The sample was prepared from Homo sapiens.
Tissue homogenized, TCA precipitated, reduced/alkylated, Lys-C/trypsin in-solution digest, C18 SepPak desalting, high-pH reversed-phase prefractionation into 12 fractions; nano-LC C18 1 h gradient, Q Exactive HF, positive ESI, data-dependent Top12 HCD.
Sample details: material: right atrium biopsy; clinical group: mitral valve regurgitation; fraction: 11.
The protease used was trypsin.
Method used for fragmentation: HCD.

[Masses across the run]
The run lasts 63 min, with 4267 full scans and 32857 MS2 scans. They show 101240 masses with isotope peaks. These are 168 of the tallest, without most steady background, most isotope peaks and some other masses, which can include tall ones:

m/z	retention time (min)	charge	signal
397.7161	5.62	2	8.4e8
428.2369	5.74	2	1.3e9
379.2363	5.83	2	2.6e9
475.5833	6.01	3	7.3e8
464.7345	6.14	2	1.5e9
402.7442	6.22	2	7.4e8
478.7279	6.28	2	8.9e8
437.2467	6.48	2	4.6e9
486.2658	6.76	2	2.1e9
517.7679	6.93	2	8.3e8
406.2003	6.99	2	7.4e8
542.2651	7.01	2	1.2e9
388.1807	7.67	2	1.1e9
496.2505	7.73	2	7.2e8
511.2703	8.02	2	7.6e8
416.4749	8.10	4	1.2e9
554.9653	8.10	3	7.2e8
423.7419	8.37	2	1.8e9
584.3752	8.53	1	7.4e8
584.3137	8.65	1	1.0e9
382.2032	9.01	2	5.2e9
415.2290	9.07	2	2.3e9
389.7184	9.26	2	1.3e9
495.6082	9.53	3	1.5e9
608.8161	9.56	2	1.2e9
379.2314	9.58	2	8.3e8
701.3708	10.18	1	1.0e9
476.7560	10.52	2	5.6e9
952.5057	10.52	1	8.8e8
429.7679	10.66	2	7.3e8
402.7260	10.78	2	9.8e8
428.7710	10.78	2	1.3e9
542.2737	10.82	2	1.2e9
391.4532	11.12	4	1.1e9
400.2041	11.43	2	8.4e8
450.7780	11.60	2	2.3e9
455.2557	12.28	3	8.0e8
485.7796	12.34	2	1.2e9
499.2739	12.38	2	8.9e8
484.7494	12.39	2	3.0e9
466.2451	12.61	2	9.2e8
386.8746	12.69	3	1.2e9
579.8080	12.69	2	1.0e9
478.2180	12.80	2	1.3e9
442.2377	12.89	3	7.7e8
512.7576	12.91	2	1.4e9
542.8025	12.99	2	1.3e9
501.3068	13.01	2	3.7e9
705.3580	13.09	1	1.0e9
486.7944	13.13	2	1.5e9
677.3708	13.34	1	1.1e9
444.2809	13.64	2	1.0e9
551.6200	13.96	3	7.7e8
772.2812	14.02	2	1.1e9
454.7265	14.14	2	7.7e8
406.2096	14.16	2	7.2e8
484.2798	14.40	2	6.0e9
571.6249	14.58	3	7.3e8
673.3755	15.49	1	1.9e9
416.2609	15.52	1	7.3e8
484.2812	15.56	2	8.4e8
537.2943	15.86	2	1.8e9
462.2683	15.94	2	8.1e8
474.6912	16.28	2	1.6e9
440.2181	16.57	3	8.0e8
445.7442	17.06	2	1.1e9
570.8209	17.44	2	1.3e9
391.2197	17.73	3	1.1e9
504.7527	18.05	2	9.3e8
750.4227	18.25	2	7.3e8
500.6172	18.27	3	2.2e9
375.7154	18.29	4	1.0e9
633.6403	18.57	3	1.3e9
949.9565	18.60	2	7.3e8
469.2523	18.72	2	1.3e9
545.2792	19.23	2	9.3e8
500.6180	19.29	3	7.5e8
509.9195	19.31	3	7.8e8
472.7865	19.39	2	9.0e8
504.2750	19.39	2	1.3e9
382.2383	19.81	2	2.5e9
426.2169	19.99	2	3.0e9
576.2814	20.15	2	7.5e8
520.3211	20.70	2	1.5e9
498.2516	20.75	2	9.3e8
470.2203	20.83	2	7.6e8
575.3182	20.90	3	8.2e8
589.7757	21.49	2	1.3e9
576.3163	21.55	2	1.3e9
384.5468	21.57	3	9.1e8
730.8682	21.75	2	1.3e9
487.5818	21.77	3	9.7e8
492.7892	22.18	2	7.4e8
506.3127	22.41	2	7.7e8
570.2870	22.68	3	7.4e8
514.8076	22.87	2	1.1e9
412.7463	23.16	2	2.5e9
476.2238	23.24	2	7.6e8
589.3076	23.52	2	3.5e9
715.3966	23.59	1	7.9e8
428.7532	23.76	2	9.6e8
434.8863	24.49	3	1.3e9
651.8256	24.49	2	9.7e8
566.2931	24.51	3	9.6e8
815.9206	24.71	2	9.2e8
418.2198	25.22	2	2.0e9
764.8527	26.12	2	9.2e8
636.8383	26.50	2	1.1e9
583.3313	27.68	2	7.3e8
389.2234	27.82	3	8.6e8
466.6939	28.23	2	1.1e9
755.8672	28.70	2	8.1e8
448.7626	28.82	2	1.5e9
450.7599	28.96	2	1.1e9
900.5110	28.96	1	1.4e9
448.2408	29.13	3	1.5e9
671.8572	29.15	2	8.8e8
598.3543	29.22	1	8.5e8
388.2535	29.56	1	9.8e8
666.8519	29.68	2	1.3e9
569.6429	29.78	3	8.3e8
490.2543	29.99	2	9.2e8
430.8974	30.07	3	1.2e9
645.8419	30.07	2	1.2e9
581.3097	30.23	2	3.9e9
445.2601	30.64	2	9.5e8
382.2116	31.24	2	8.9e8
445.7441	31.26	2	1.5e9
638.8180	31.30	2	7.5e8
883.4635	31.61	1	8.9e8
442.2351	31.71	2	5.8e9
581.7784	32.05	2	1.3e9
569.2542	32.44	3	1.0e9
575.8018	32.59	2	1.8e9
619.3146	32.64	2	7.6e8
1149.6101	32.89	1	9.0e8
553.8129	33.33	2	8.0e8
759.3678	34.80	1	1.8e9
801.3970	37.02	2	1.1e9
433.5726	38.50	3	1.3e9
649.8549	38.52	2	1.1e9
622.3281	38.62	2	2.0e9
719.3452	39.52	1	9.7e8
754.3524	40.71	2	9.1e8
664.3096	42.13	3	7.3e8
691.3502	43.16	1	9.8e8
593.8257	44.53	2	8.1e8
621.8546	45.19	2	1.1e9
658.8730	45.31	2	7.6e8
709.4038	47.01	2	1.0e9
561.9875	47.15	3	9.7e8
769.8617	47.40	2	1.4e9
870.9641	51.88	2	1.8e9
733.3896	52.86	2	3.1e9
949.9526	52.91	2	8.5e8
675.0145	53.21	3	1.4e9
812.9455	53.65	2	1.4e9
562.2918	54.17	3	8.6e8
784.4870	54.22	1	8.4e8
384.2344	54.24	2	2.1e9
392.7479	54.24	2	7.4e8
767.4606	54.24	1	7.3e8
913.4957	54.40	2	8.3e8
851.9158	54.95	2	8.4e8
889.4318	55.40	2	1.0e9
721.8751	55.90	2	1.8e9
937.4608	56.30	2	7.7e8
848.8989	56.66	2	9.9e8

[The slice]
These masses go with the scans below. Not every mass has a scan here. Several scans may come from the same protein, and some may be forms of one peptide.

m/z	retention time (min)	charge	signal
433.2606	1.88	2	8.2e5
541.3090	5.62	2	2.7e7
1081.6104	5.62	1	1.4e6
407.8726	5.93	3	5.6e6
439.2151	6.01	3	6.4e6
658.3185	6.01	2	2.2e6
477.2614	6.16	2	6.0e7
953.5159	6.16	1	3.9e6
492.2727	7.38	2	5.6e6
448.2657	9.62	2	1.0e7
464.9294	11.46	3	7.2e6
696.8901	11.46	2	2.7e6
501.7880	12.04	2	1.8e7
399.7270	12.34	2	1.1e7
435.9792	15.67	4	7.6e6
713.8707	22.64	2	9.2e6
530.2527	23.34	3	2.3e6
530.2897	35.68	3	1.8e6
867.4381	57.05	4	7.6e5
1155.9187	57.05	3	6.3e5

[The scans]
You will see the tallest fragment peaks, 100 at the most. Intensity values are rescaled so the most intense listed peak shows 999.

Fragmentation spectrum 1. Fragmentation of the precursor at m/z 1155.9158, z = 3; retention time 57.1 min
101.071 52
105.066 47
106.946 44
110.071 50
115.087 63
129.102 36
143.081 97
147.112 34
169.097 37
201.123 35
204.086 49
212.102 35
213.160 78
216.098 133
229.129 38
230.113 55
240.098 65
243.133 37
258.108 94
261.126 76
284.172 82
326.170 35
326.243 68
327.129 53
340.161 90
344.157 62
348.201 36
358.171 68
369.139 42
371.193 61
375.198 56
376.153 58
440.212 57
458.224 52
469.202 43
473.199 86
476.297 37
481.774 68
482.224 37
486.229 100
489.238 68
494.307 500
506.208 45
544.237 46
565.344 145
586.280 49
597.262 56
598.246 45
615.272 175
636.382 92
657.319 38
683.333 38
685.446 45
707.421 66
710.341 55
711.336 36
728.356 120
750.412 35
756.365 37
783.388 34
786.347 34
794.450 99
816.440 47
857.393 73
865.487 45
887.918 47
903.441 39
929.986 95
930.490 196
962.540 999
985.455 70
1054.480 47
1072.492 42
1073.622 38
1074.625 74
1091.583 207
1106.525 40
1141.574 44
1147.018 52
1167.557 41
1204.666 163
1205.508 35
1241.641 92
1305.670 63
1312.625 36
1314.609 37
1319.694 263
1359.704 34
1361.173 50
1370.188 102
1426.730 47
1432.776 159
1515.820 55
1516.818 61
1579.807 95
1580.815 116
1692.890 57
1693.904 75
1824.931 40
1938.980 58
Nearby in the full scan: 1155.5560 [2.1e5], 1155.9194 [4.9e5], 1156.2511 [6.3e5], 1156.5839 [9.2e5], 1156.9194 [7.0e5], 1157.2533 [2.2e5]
Ion assignments: {"101.071": "Imm-Q", "110.071": "Imm-H", "115.087": "a2", "129.102": "y1-H2O", "143.081": "b2", "147.112": "y1", "169.097": "PA internal", "201.123": "SI internal", "212.102": "b3-H2O", "216.098": "SQ internal", "230.113": "b3", "240.098": "QE-H2O internal", "243.133": "EI internal", "258.108": "QE internal", "261.126": "LM(+15.99) internal", "284.172": "y2", "340.161": "b4-H2O", "344.157": "SQQ internal", "348.201": "PLH internal", "358.171": "b4", "371.193": "QEI internal", "376.153": "M(+15.99)LD internal", "458.224": "IEQS internal", "469.202": "b5-NH3", "473.199": "SQQE internal", "476.297": "y4-H2O", "481.774": "y10 2+", "486.229": "b5", "489.238": "LM(+15.99)LD internal", "494.307": "y4", "506.208": "NMLM(+15.99) internal", "565.344": "y5", "597.262": "b6-H2O", "598.246": "b6-NH3", "615.272": "b6", "636.382": "y6", "707.421": "y7", "710.341": "b7-H2O", "711.336": "b7-NH3", "728.356": "b7", "794.450": "y8", "857.393": "b8", "865.487": "y9", "962.540": "y10", "985.455": "b9", "1054.480": "b10-H2O", "1072.492": "b10", "1091.583": "y11", "1167.557": "b11-H2O", "1204.666": "y12", "1314.609": "b12", "1319.694": "y13", "1361.173": "y25-NH3 2+", "1432.776": "y14", "1515.820": "y15-CH4SO", "1516.818": "y15-CH4SO iso1", "1579.807": "y15", "1580.815": "y15 iso1", "1692.890": "y16", "1693.904": "y16 iso1"}
Shortlist:
1) AASQQEIEQSIETLNMLM(+15.99)LDLEPASAAAPLHK (0.98)
From: Tensin-1 (TNS1, Q9HBL0)

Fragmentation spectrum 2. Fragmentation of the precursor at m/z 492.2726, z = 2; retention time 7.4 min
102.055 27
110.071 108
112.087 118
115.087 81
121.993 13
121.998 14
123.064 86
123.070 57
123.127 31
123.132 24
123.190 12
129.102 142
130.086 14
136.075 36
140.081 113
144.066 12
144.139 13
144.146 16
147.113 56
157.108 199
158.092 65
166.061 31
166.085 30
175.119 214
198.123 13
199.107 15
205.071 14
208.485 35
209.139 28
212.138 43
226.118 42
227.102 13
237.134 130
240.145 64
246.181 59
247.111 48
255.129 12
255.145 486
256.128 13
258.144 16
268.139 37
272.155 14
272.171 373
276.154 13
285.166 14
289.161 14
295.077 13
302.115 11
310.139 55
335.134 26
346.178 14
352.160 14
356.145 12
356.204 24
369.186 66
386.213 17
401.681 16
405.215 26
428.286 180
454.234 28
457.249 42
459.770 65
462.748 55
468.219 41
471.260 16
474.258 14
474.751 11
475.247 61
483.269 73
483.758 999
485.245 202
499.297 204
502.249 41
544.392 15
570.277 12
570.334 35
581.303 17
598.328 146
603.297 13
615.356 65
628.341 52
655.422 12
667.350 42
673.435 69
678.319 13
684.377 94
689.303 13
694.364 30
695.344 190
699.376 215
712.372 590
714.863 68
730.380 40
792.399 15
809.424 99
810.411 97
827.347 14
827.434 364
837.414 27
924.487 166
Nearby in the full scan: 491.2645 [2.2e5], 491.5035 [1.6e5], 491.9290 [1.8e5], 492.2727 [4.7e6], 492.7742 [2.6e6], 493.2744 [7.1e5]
Ion assignments: {"102.055": "Imm-E", "112.087": "Imm-R-NH3", "157.108": "y1-H2O", "158.092": "y1-NH3", "175.119": "y1", "255.145": "y2-NH3", "268.139": "b2-NH3", "272.171": "y2", "285.166": "b2", "356.204": "b3", "369.186": "y3-NH3", "386.213": "y3", "405.215": "b7 2+", "457.249": "a4", "468.219": "b4-NH3", "483.269": "parent-H2O 2+", "483.758": "parent-NH3 2+", "485.245": "b4", "499.297": "y4", "570.334": "a5", "581.303": "b5-NH3", "598.328": "b5", "628.341": "y5", "684.377": "a6", "694.364": "b6-H2O", "695.344": "b6-NH3", "699.376": "y6", "712.372": "b6", "792.399": "b7-NH3", "809.424": "b7", "810.411": "y7-NH3", "827.434": "y7"}
Shortlist:
1) RQAELNPR (0.99)
From: Cardiotrophin-1 (CTF1, Q16619)

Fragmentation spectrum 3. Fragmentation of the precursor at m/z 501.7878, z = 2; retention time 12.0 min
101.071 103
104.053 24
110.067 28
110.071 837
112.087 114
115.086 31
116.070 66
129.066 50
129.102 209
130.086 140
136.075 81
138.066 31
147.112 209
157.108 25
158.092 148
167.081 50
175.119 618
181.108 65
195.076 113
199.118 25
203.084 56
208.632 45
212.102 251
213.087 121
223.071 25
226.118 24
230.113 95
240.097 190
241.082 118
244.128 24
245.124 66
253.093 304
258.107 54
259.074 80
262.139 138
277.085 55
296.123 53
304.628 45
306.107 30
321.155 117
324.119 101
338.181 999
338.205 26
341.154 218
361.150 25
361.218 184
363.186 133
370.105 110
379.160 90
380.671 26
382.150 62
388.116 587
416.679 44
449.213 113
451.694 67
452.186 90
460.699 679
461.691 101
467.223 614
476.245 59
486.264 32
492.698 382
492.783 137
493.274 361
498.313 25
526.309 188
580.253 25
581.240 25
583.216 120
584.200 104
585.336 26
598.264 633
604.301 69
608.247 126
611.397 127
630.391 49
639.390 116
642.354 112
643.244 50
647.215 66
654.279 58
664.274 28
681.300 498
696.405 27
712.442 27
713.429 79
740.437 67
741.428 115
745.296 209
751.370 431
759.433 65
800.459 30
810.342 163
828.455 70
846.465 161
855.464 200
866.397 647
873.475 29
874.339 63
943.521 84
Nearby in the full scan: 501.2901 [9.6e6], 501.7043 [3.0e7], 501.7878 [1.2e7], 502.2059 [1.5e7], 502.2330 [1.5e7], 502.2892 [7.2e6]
Ion assignments: {"112.087": "Imm-R-NH3", "157.108": "y1-H2O", "158.092": "y1-NH3", "175.119": "y1", "245.124": "y2-NH3", "361.218": "y3", "486.264": "b4", "492.783": "parent-H2O 2+", "493.274": "parent-NH3 2+", "585.336": "b5", "630.391": "y6", "642.354": "b6", "713.429": "a7", "741.428": "b7", "759.433": "y7", "800.459": "a8", "828.455": "b8", "846.465": "y8"}
Shortlist:
1) RSEIVGVSR (0.90)
From: Plakophilin-2 (PKP2, Q99959)

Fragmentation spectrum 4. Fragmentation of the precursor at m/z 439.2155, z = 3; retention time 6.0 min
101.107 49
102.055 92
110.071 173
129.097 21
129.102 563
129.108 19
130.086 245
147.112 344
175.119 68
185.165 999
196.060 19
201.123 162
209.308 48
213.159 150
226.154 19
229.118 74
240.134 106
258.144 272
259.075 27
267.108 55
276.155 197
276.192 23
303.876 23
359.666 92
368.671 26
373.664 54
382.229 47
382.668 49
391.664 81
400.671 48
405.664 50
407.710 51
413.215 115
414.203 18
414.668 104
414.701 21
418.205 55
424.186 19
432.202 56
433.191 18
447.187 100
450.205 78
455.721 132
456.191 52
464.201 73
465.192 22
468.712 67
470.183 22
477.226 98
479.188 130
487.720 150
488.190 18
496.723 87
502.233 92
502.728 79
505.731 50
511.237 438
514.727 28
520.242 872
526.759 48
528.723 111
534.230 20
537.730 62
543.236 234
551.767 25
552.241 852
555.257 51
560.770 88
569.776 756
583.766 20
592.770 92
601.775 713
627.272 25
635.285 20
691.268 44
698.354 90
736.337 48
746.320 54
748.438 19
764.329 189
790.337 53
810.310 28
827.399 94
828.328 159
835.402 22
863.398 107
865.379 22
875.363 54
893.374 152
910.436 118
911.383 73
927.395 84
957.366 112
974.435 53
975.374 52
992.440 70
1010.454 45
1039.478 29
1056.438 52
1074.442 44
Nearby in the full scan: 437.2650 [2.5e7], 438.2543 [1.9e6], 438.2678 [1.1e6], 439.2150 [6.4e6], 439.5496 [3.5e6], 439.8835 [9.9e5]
Ion assignments: {"101.107": "Imm-K", "102.055": "Imm-E", "110.071": "Imm-H", "129.102": "y1-H2O", "130.086": "y1-NH3", "147.112": "y1", "185.165": "a2", "213.159": "b2", "258.144": "y2-H2O", "276.155": "y2", "413.215": "y3", "414.203": "y6 2+", "455.721": "y7-CH4SO 2+", "487.720": "y7 2+", "520.242": "y8-CH4SO 2+", "543.236": "y8-H2O 2+", "552.241": "y8 2+", "569.776": "y9-CH4SO 2+", "592.770": "y9-H2O 2+", "601.775": "y9 2+", "698.354": "y5", "827.399": "y6", "910.436": "y7-CH4SO", "974.435": "y7", "1039.478": "y8-CH4SO"}
Shortlist:
1) LVEM(+15.99)EREHEK (0.99)
From: Uveal autoantigen with coiled-coil domains and ankyrin repeats (UACA, Q9BZF9)

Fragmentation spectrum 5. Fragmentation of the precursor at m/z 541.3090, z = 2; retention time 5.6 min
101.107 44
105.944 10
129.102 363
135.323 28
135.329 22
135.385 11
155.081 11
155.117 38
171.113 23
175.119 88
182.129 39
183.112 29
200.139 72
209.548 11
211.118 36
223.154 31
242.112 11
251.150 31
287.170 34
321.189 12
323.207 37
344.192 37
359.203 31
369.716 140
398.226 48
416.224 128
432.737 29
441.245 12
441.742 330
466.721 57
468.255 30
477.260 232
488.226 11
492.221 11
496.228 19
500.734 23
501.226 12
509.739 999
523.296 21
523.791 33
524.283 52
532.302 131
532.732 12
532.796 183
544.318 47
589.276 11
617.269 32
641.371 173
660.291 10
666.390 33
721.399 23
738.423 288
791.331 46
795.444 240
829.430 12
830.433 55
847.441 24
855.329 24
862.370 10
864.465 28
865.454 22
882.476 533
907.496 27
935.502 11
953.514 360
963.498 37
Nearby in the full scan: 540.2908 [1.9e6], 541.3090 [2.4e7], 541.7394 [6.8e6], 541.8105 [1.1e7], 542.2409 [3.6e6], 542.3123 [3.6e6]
Ion assignments: {"101.107": "a1", "155.081": "GP internal", "175.119": "y1", "182.129": "b2-H2O", "183.112": "b2-NH3", "200.139": "b2", "242.112": "SGP internal", "287.170": "b3", "321.189": "y6 2+", "323.207": "PPK internal", "344.192": "b4", "359.203": "y3", "369.716": "y7 2+", "398.226": "y8 2+", "416.224": "y4", "432.737": "y9-H2O 2+", "441.245": "b5", "441.742": "y9 2+", "468.255": "y10-H2O 2+", "477.260": "y10 2+", "532.302": "parent-H2O 2+", "532.796": "parent-NH3 2+", "544.318": "y5", "641.371": "y6", "666.390": "b7", "721.399": "y7-NH3", "738.423": "y7", "795.444": "y8", "864.465": "y9-H2O", "865.454": "y9-NH3", "882.476": "y9", "907.496": "b10", "935.502": "y10-H2O", "953.514": "y10"}
Shortlist:
1) KASGPPKGPSR (0.99)
From: Cysteine-rich protein 2 (CRIP2, P52943)

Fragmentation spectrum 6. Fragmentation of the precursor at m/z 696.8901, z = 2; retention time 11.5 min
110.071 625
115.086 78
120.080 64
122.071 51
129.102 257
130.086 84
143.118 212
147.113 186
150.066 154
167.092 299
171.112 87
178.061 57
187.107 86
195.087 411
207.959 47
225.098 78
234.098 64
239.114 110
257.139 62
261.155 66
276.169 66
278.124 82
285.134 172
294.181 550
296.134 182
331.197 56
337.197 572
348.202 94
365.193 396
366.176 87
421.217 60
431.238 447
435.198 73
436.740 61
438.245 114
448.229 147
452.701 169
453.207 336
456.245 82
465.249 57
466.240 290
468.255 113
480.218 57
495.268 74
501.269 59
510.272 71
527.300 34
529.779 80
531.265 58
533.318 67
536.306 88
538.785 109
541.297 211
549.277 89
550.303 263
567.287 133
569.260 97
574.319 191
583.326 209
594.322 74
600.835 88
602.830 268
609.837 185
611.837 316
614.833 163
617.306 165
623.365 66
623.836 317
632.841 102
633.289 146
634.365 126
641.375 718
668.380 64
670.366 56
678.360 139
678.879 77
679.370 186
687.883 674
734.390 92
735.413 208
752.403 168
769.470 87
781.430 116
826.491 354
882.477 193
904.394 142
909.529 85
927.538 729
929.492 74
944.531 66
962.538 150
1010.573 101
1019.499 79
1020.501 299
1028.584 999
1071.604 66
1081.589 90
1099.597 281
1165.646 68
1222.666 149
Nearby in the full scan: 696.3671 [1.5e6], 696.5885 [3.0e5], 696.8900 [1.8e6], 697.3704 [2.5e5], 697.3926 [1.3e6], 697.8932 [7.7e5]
Ion assignments: {"110.071": "Imm-H", "120.080": "Imm-F", "129.102": "y1-H2O", "130.086": "y1-NH3", "143.118": "a2", "147.113": "y1", "167.092": "GH-CO internal", "171.112": "b2", "195.087": "GH internal", "239.114": "HT internal", "257.139": "HF-CO internal", "276.169": "y2-H2O", "278.124": "GHT-H2O internal", "285.134": "HF internal", "294.181": "y2", "296.134": "GHT internal", "337.197": "a4", "348.202": "PLH internal", "365.193": "b4", "431.238": "y3", "438.245": "a5", "448.229": "b5-H2O", "466.240": "b5", "495.268": "PLHF internal", "527.300": "y4-NH3", "541.297": "b11-H2O 2+", "549.277": "b6-H2O", "550.303": "b11 2+", "567.287": "b6", "574.319": "y10-H2O 2+", "583.326": "y10 2+", "602.830": "y11-H2O 2+", "611.837": "y11 2+", "614.833": "b12-H2O 2+", "623.836": "b12 2+", "641.375": "y5", "668.380": "y12 2+", "687.883": "parent-H2O 2+", "734.390": "b8-H2O", "752.403": "b8", "769.470": "y6", "826.491": "y7", "909.529": "y8-H2O", "927.538": "y8", "944.531": "b10-H2O", "962.538": "b10", "1010.573": "y9-H2O", "1028.584": "y9", "1071.604": "a11", "1081.589": "b11-H2O", "1099.597": "b11", "1165.646": "y10", "1222.666": "y11"}
Shortlist:
1) GIGHTTGKPLHFK (0.99)
From: Peptidyl-prolyl cis-trans isomerase D (PPID, Q08752)

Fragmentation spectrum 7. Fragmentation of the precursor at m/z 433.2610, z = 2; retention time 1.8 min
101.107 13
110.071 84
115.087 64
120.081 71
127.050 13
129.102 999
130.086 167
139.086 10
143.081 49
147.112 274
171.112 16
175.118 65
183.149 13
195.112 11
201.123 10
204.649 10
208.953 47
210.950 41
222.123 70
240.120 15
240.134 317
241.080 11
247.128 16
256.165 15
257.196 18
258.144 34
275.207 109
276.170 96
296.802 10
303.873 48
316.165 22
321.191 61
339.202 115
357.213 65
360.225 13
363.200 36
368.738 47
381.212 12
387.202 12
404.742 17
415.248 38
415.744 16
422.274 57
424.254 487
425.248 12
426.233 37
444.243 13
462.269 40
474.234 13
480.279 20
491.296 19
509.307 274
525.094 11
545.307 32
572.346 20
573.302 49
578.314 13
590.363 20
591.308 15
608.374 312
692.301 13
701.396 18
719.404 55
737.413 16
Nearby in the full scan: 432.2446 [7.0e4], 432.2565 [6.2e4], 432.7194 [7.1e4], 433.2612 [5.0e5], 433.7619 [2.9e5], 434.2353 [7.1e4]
Ion assignments: {"101.107": "Imm-K", "120.081": "Imm-F", "129.102": "y1-H2O", "130.086": "y1-NH3", "147.112": "y1", "240.134": "b2-H2O", "257.196": "y2-H2O", "258.144": "b2", "275.207": "y2", "276.170": "FK internal", "339.202": "b3-H2O", "357.213": "b3", "360.225": "y6-NH3 2+", "363.200": "SFK internal", "368.738": "y6 2+", "422.274": "y3", "424.254": "parent-H2O 2+", "426.233": "b4-H2O", "444.243": "b4", "462.269": "KVSF internal", "491.296": "y4-H2O", "509.307": "y4", "573.302": "b5-H2O", "590.363": "y5-H2O", "591.308": "b5", "608.374": "y5", "701.396": "b6-H2O", "719.404": "b6"}
Shortlist:
1) EKVSFKK (0.98)
From: Protein FAM210A (FAM210A, Q96ND0)

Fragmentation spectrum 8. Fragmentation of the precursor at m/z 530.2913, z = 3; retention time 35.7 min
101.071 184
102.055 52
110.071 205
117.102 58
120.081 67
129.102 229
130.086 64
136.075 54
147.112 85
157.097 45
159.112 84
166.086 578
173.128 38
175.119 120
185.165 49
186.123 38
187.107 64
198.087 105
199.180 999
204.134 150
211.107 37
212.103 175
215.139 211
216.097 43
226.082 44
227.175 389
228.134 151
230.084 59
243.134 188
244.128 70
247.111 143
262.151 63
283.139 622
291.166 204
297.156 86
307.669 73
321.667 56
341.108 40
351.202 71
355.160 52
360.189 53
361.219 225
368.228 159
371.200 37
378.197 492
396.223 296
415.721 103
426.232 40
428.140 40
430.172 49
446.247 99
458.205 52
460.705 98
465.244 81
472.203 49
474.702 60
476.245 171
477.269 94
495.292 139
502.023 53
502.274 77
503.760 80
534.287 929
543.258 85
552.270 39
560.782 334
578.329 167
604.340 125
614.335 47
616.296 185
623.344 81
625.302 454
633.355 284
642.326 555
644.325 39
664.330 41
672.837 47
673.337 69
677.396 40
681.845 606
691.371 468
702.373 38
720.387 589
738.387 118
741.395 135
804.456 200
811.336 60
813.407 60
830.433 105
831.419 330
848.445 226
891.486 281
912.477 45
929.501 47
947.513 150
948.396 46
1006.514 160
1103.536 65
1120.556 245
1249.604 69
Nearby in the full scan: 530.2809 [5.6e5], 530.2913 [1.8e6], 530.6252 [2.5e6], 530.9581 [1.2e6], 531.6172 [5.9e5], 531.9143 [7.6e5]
Ion assignments: {"102.055": "Imm-E", "175.119": "y1", "199.180": "a2", "227.175": "b2", "262.151": "y2", "361.219": "y3", "446.247": "y8 2+", "472.203": "LEND internal", "476.245": "y4", "503.760": "y9 2+", "552.270": "y10-NH3 2+", "560.782": "y10 2+", "604.340": "y5", "616.296": "y11-H2O 2+", "625.302": "y11 2+", "672.837": "y12-H2O 2+", "673.337": "y12-NH3 2+", "681.845": "y12 2+", "691.371": "y6", "738.387": "y13 2+", "804.456": "y7", "891.486": "y8", "1006.514": "y9", "1103.536": "y10-NH3", "1120.556": "y10", "1249.604": "y11"}
Shortlist:
1) LLLENDSLSKDVSR (0.99)
From: Uveal autoantigen with coiled-coil domains and ankyrin repeats (UACA, Q9BZF9)
Likely co-fragmented peptide: VM(+15.99)PNAIVQSVGVSSGK (3+), giving y1 147.112, y2 204.134, b2 247.111, y3 291.166, y4 378.197, b4 458.205, y5 477.269, y6 534.287, y7 633.355, b6 642.326, y8 720.387, b7 741.395, y9 848.445, y10 947.513

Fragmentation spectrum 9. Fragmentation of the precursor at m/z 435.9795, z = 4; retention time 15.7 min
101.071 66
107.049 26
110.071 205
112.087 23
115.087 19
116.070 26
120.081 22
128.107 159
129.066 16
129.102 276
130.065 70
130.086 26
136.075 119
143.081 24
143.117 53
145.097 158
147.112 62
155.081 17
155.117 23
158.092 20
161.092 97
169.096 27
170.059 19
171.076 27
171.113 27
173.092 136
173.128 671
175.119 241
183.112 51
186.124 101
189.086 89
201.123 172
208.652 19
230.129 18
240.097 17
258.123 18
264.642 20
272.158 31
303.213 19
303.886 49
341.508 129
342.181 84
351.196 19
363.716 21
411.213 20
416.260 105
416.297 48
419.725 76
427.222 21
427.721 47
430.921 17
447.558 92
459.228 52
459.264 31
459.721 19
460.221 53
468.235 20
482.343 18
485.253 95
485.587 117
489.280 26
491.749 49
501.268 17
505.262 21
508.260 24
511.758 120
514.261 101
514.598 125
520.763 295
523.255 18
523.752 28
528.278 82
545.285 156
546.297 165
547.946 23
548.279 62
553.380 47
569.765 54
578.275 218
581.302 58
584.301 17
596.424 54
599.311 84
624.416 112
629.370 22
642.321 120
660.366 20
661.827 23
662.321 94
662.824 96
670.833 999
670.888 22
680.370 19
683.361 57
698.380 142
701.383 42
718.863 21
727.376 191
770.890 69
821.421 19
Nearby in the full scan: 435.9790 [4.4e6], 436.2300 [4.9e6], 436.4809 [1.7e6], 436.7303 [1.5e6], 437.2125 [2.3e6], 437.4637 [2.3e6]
Ion assignments: {"110.071": "Imm-H", "112.087": "Imm-R-NH3", "143.117": "LG-CO internal", "158.092": "y1-NH3", "161.092": "TS-CO internal", "171.076": "TS-H2O internal", "171.113": "LG internal", "173.128": "a2", "175.119": "y1", "183.112": "b2-H2O", "186.124": "GK internal", "189.086": "TS internal", "201.123": "b2", "351.196": "b7 2+", "411.213": "y6-NH3 2+", "419.725": "y6 2+", "447.558": "y10 3+", "485.253": "y11 3+", "485.587": "y11 3+ iso1", "511.758": "b9-H2O 2+", "514.261": "y12 3+", "514.598": "y12 3+ iso1", "520.763": "b9 2+", "545.285": "y4", "547.946": "y13 3+", "569.765": "y8-NH3 2+", "578.275": "y8 2+", "642.321": "y9 2+", "661.827": "y10-H2O 2+", "662.321": "y10-NH3 2+", "662.824": "y10-NH3 2+ iso1", "670.833": "y10 2+", "701.383": "b7", "718.863": "y11-NH3 2+", "727.376": "y11 2+", "770.890": "y12 2+", "821.421": "y13 2+"}
Shortlist:
1) VTSLGKDW(+15.99)HRPC(+57.02)LR (0.70)
From: Cysteine-rich protein 2 (CRIP2, P52943), if the peptide is right

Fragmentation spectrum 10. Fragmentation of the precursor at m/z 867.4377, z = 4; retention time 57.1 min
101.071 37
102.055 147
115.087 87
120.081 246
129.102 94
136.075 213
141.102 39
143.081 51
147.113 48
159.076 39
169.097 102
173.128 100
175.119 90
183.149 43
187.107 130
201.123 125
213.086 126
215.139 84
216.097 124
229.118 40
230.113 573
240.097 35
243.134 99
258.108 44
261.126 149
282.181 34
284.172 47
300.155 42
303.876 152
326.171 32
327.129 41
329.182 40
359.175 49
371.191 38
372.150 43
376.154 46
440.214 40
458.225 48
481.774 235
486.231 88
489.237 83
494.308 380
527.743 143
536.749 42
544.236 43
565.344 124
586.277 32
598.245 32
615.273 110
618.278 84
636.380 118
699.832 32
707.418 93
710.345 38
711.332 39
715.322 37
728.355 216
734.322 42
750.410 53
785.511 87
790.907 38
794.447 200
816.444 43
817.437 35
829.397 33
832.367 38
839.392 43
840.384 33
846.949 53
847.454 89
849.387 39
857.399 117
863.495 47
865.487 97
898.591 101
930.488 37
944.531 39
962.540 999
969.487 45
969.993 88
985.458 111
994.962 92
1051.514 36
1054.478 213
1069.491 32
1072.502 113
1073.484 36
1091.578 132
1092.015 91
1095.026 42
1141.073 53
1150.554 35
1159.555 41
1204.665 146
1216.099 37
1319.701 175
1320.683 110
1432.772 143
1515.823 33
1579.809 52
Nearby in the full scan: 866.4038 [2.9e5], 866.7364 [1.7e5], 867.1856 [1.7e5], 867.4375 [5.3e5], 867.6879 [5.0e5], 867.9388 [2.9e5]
Ion assignments: {"101.071": "Imm-Q", "102.055": "Imm-E", "115.087": "a2", "129.102": "y1-H2O", "141.102": "PA-CO internal", "143.081": "b2", "147.113": "y1", "159.076": "AS internal", "169.097": "PA internal", "173.128": "SI-CO internal", "201.123": "SI internal", "215.139": "TL internal", "216.097": "SQ internal", "229.118": "LD internal", "230.113": "b3", "240.097": "QE-H2O internal", "243.134": "EI internal", "258.108": "QE internal", "261.126": "LM(+15.99) internal", "282.181": "APL internal", "284.172": "y2", "329.182": "QSI internal", "359.175": "LNM internal", "371.191": "QEI internal", "376.154": "M(+15.99)LD internal", "458.225": "IEQS internal", "481.774": "y10 2+", "486.231": "b5", "489.237": "LM(+15.99)LD internal", "494.308": "y4", "565.344": "y5", "598.245": "b6-NH3", "615.273": "b6", "636.380": "y6", "707.418": "y7", "710.345": "b7-H2O", "711.332": "b7-NH3", "728.355": "b7", "794.447": "y8", "839.392": "b8-H2O", "846.949": "y16 2+", "847.454": "y16 2+ iso1", "857.399": "b8", "865.487": "y9", "944.531": "y10-H2O", "962.540": "y10", "969.487": "y18 2+", "969.993": "y18 2+ iso1", "985.458": "b9", "1054.478": "b10-H2O", "1091.578": "y11", "1141.073": "y21 2+", "1204.665": "y12", "1319.701": "y13", "1432.772": "y14", "1515.823": "y15-CH4SO", "1579.809": "y15"}
Shortlist:
1) AASQQEIEQSIETLNMLM(+15.99)LDLEPASAAAPLHK picked at isotope +1 (0.95)
From: Tensin-1 (TNS1, Q9HBL0)

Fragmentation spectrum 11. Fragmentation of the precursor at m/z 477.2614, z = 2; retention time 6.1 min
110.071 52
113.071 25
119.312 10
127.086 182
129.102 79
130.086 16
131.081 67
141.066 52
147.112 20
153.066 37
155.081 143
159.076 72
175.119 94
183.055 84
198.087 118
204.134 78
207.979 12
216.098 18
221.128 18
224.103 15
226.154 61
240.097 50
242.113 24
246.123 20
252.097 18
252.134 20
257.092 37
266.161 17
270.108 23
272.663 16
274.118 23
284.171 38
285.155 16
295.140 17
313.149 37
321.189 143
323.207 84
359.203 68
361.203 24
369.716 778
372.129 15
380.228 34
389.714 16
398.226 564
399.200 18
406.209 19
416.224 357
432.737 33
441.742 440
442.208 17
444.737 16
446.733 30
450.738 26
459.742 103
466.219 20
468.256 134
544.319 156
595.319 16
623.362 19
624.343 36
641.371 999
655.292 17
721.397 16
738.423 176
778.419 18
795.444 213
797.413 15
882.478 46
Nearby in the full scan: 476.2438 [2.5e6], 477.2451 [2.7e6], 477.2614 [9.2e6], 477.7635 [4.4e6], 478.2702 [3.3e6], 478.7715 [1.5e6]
Against scan 5, the neutral mass is about 128.10 Da lighter. Shared peaks include that scan's y6, y6 2+, y7, y7 2+, y8, y8 2+, y9 and y9 2+. Shifted by that mass: scan 5's b3 to 159.076 (b2 here), b4 to 216.098 (b3 here), b5 to 313.149 (b4 here).
Ion assignments: {"127.086": "GP-CO internal", "131.081": "a2", "141.066": "b2-H2O", "155.081": "GP internal", "159.076": "b2", "175.119": "y1", "198.087": "b3-H2O", "216.098": "b3", "224.103": "SGP-H2O internal", "226.154": "PK internal", "242.113": "SGP internal", "252.134": "GPP internal", "272.663": "y5 2+", "285.155": "a4", "295.140": "b4-H2O", "313.149": "b4", "321.189": "y6 2+", "323.207": "PPK internal", "359.203": "y3", "361.203": "y7-NH3 2+", "369.716": "y7 2+", "380.228": "GPPK internal", "389.714": "y8-NH3 2+", "398.226": "y8 2+", "399.200": "y4-NH3", "416.224": "y4", "432.737": "y9-H2O 2+", "441.742": "y9 2+", "468.256": "parent-H2O 2+", "544.319": "y5", "595.319": "b7", "623.362": "y6-H2O", "624.343": "y6-NH3", "641.371": "y6", "721.397": "y7-NH3", "738.423": "y7", "778.419": "y8-NH3", "795.444": "y8", "882.478": "y9"}
Shortlist:
1) ASGPPKGPSR (0.99)
From: Cysteine-rich protein 2 (CRIP2, P52943)

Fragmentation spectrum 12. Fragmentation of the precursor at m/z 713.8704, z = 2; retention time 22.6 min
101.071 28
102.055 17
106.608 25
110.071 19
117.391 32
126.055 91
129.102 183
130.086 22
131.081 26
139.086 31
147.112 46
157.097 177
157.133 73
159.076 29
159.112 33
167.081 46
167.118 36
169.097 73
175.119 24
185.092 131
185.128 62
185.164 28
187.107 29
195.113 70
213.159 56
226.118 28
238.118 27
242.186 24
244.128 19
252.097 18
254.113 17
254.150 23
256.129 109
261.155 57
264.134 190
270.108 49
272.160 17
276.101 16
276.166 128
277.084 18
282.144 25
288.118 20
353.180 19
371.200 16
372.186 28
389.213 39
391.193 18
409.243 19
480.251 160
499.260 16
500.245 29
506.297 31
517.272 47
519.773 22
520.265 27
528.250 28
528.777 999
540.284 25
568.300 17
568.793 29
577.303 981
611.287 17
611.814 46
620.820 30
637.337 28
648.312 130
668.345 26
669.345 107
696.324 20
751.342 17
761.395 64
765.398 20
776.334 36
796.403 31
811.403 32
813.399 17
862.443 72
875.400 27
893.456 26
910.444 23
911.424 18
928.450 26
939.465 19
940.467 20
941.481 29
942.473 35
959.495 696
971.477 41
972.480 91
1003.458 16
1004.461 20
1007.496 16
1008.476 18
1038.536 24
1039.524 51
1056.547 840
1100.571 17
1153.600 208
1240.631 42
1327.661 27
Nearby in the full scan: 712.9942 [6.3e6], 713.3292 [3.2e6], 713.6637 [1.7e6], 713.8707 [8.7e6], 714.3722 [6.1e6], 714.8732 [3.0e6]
Ion assignments: {"101.071": "Imm-Q", "129.102": "y1-H2O", "130.086": "y1-NH3", "147.112": "y1", "157.097": "SP-CO internal", "159.112": "a2", "167.081": "SP-H2O internal", "167.118": "PP-CO internal", "169.097": "b2-H2O", "185.092": "SP internal", "187.107": "b2", "195.113": "PP internal", "244.128": "y2-NH3", "256.129": "b3-H2O", "261.155": "y2", "264.134": "SPP-H2O internal", "282.144": "SPP internal", "353.180": "b4-H2O", "371.200": "y3-H2O", "372.186": "y3-NH3", "389.213": "y3", "409.243": "PPTI internal", "480.251": "y8 2+", "499.260": "y4-H2O", "500.245": "y4-NH3", "506.297": "PPPTI internal", "517.272": "y4", "519.773": "y9-H2O 2+", "520.265": "y9-NH3 2+", "528.777": "y9 2+", "540.284": "PPTIM internal", "568.300": "y10-H2O 2+", "568.793": "y10-NH3 2+", "577.303": "y10 2+", "611.814": "y11-H2O 2+", "620.820": "y11 2+", "637.337": "PPPTIM internal", "648.312": "y5", "668.345": "PPTIMQ internal", "761.395": "y6", "862.443": "y7", "941.481": "y8-H2O", "942.473": "y8-NH3", "959.495": "y8", "1038.536": "b10", "1039.524": "y9-NH3", "1056.547": "y9", "1153.600": "y10", "1240.631": "y11", "1327.661": "y12"}
Shortlist:
1) VSSPPPTIMQQNK (0.99)
From: Tensin-1 (TNS1, Q9HBL0)

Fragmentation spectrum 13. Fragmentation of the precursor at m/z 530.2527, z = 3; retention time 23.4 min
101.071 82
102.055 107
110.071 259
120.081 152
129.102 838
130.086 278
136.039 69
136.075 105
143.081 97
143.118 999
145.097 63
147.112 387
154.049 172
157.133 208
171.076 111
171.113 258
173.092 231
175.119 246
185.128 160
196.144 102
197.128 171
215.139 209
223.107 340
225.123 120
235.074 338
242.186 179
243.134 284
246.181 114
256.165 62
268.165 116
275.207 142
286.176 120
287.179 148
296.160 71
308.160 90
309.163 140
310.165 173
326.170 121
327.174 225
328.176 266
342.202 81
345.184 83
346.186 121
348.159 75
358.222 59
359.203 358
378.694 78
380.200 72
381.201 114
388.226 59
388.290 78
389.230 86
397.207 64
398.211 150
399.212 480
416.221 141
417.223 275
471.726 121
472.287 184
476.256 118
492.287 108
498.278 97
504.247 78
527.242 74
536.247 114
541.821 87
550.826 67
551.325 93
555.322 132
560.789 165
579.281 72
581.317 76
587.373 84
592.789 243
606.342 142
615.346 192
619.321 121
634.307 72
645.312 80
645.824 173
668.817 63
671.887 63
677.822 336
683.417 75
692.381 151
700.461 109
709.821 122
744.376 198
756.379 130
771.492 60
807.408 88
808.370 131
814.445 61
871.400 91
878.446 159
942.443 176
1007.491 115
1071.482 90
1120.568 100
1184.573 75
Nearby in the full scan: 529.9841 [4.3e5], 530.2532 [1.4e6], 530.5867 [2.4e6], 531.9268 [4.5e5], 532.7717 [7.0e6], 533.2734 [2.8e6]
Ion assignments: {"102.055": "Imm-E", "110.071": "Imm-H", "143.118": "a2", "171.113": "b2", "175.119": "y1", "310.165": "y5 2+", "348.159": "SM(+15.99)L internal", "359.203": "y3", "378.694": "y6 2+", "471.726": "y8 2+", "472.287": "y4", "504.247": "y9-CH4SO 2+", "527.242": "y9-H2O 2+", "536.247": "y9 2+", "555.322": "y5-CH4SO", "560.789": "y10-CH4SO 2+", "592.789": "y10 2+", "619.321": "y5", "677.822": "y12-CH4SO 2+", "692.381": "y6-CH4SO", "709.821": "y12 2+", "756.379": "y6", "807.408": "y7-CH4SO", "871.400": "y7", "878.446": "y8-CH4SO", "942.443": "y8", "1007.491": "y9-CH4SO", "1071.482": "y9", "1120.568": "y10-CH4SO", "1184.573": "y10"}
Shortlist:
1) AVSM(+15.99)LEADHM(+15.99)LPSR (0.99)
From: Plakophilin-2 (PKP2, Q99959)

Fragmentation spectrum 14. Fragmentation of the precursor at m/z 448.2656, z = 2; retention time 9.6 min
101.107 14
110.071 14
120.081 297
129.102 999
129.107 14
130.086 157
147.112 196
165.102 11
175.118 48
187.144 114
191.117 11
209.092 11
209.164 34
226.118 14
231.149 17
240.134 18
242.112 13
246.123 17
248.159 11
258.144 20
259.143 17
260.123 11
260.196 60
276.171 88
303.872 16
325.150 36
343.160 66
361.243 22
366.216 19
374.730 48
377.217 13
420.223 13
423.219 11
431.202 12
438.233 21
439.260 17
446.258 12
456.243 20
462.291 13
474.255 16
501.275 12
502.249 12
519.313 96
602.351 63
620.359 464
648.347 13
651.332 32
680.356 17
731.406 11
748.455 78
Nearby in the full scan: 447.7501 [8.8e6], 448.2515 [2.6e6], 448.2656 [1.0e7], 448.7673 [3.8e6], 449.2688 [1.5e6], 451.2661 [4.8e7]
Ion assignments: {"101.107": "Imm-K", "120.081": "Imm-F", "129.102": "y1-H2O", "130.086": "y1-NH3", "147.112": "y1", "242.112": "TGT-H2O internal", "259.143": "b2-NH3", "260.123": "TGT internal", "260.196": "y2", "276.171": "b2", "361.243": "y3", "366.216": "y7-NH3 2+", "374.730": "y7 2+", "377.217": "b3", "439.260": "parent-H2O 2+", "462.291": "y4", "519.313": "y5", "602.351": "y6-H2O", "620.359": "y6", "731.406": "b7-H2O", "748.455": "y7"}
Shortlist:
1) FKTGTTLK (0.99)
From: C4b-binding protein alpha chain (C4BPA, P04003)

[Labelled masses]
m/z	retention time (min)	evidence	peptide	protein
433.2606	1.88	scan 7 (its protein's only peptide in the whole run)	EKVSFKK	FAM210A (rests on one peptide)
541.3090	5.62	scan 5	KASGPPKGPSR	CRIP2
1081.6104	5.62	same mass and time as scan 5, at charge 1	KASGPPKGPSR	CRIP2
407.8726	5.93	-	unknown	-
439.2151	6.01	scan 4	LVEM(+15.99)EREHEK	UACA
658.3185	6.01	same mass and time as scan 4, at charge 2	LVEM(+15.99)EREHEK	UACA
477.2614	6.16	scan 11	ASGPPKGPSR	CRIP2
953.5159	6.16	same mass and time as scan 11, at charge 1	ASGPPKGPSR	CRIP2
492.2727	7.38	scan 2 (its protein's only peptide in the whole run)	RQAELNPR	CTF1 (rests on one peptide)
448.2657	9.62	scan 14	FKTGTTLK	C4BPA
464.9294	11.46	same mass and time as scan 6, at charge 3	GIGHTTGKPLHFK	PPID
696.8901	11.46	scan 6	GIGHTTGKPLHFK	PPID
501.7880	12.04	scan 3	RSEIVGVSR	PKP2
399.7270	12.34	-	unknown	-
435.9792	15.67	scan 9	VTSLGKDW(+15.99)HRPC(+57.02)LR (uncertain)	CRIP2, if the peptide is right
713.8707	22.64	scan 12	VSSPPPTIMQQNK	TNS1
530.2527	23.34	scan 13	AVSM(+15.99)LEADHM(+15.99)LPSR	PKP2
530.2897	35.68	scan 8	LLLENDSLSKDVSR	UACA
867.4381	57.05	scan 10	AASQQEIEQSIETLNMLM(+15.99)LDLEPASAAAPLHK picked at isotope +1	TNS1
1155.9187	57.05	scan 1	AASQQEIEQSIETLNMLM(+15.99)LDLEPASAAAPLHK	TNS1

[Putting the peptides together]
- Scans 1, 10 and 12: 2 peptides of Tensin-1 (TNS1, Q9HBL0). These scans cover residues 824-855 and 1607-1619 of its 1839 residues.
- Scans 3 and 13: 2 peptides of Plakophilin-2 (PKP2, Q99959). These scans cover residues 196-204 and 356-369 of its 881 residues.
- Scans 4 and 8: 2 peptides of Uveal autoantigen with coiled-coil domains and ankyrin repeats (UACA, Q9BZF9). These scans cover residues 650-659 and 785-798 of its 1416 residues.
- Scans 5 and 11: 2 peptides of Cysteine-rich protein 2 (CRIP2, P52943). These scans cover residues 102-112 of its 208 residues. Scan 9 may belong here too.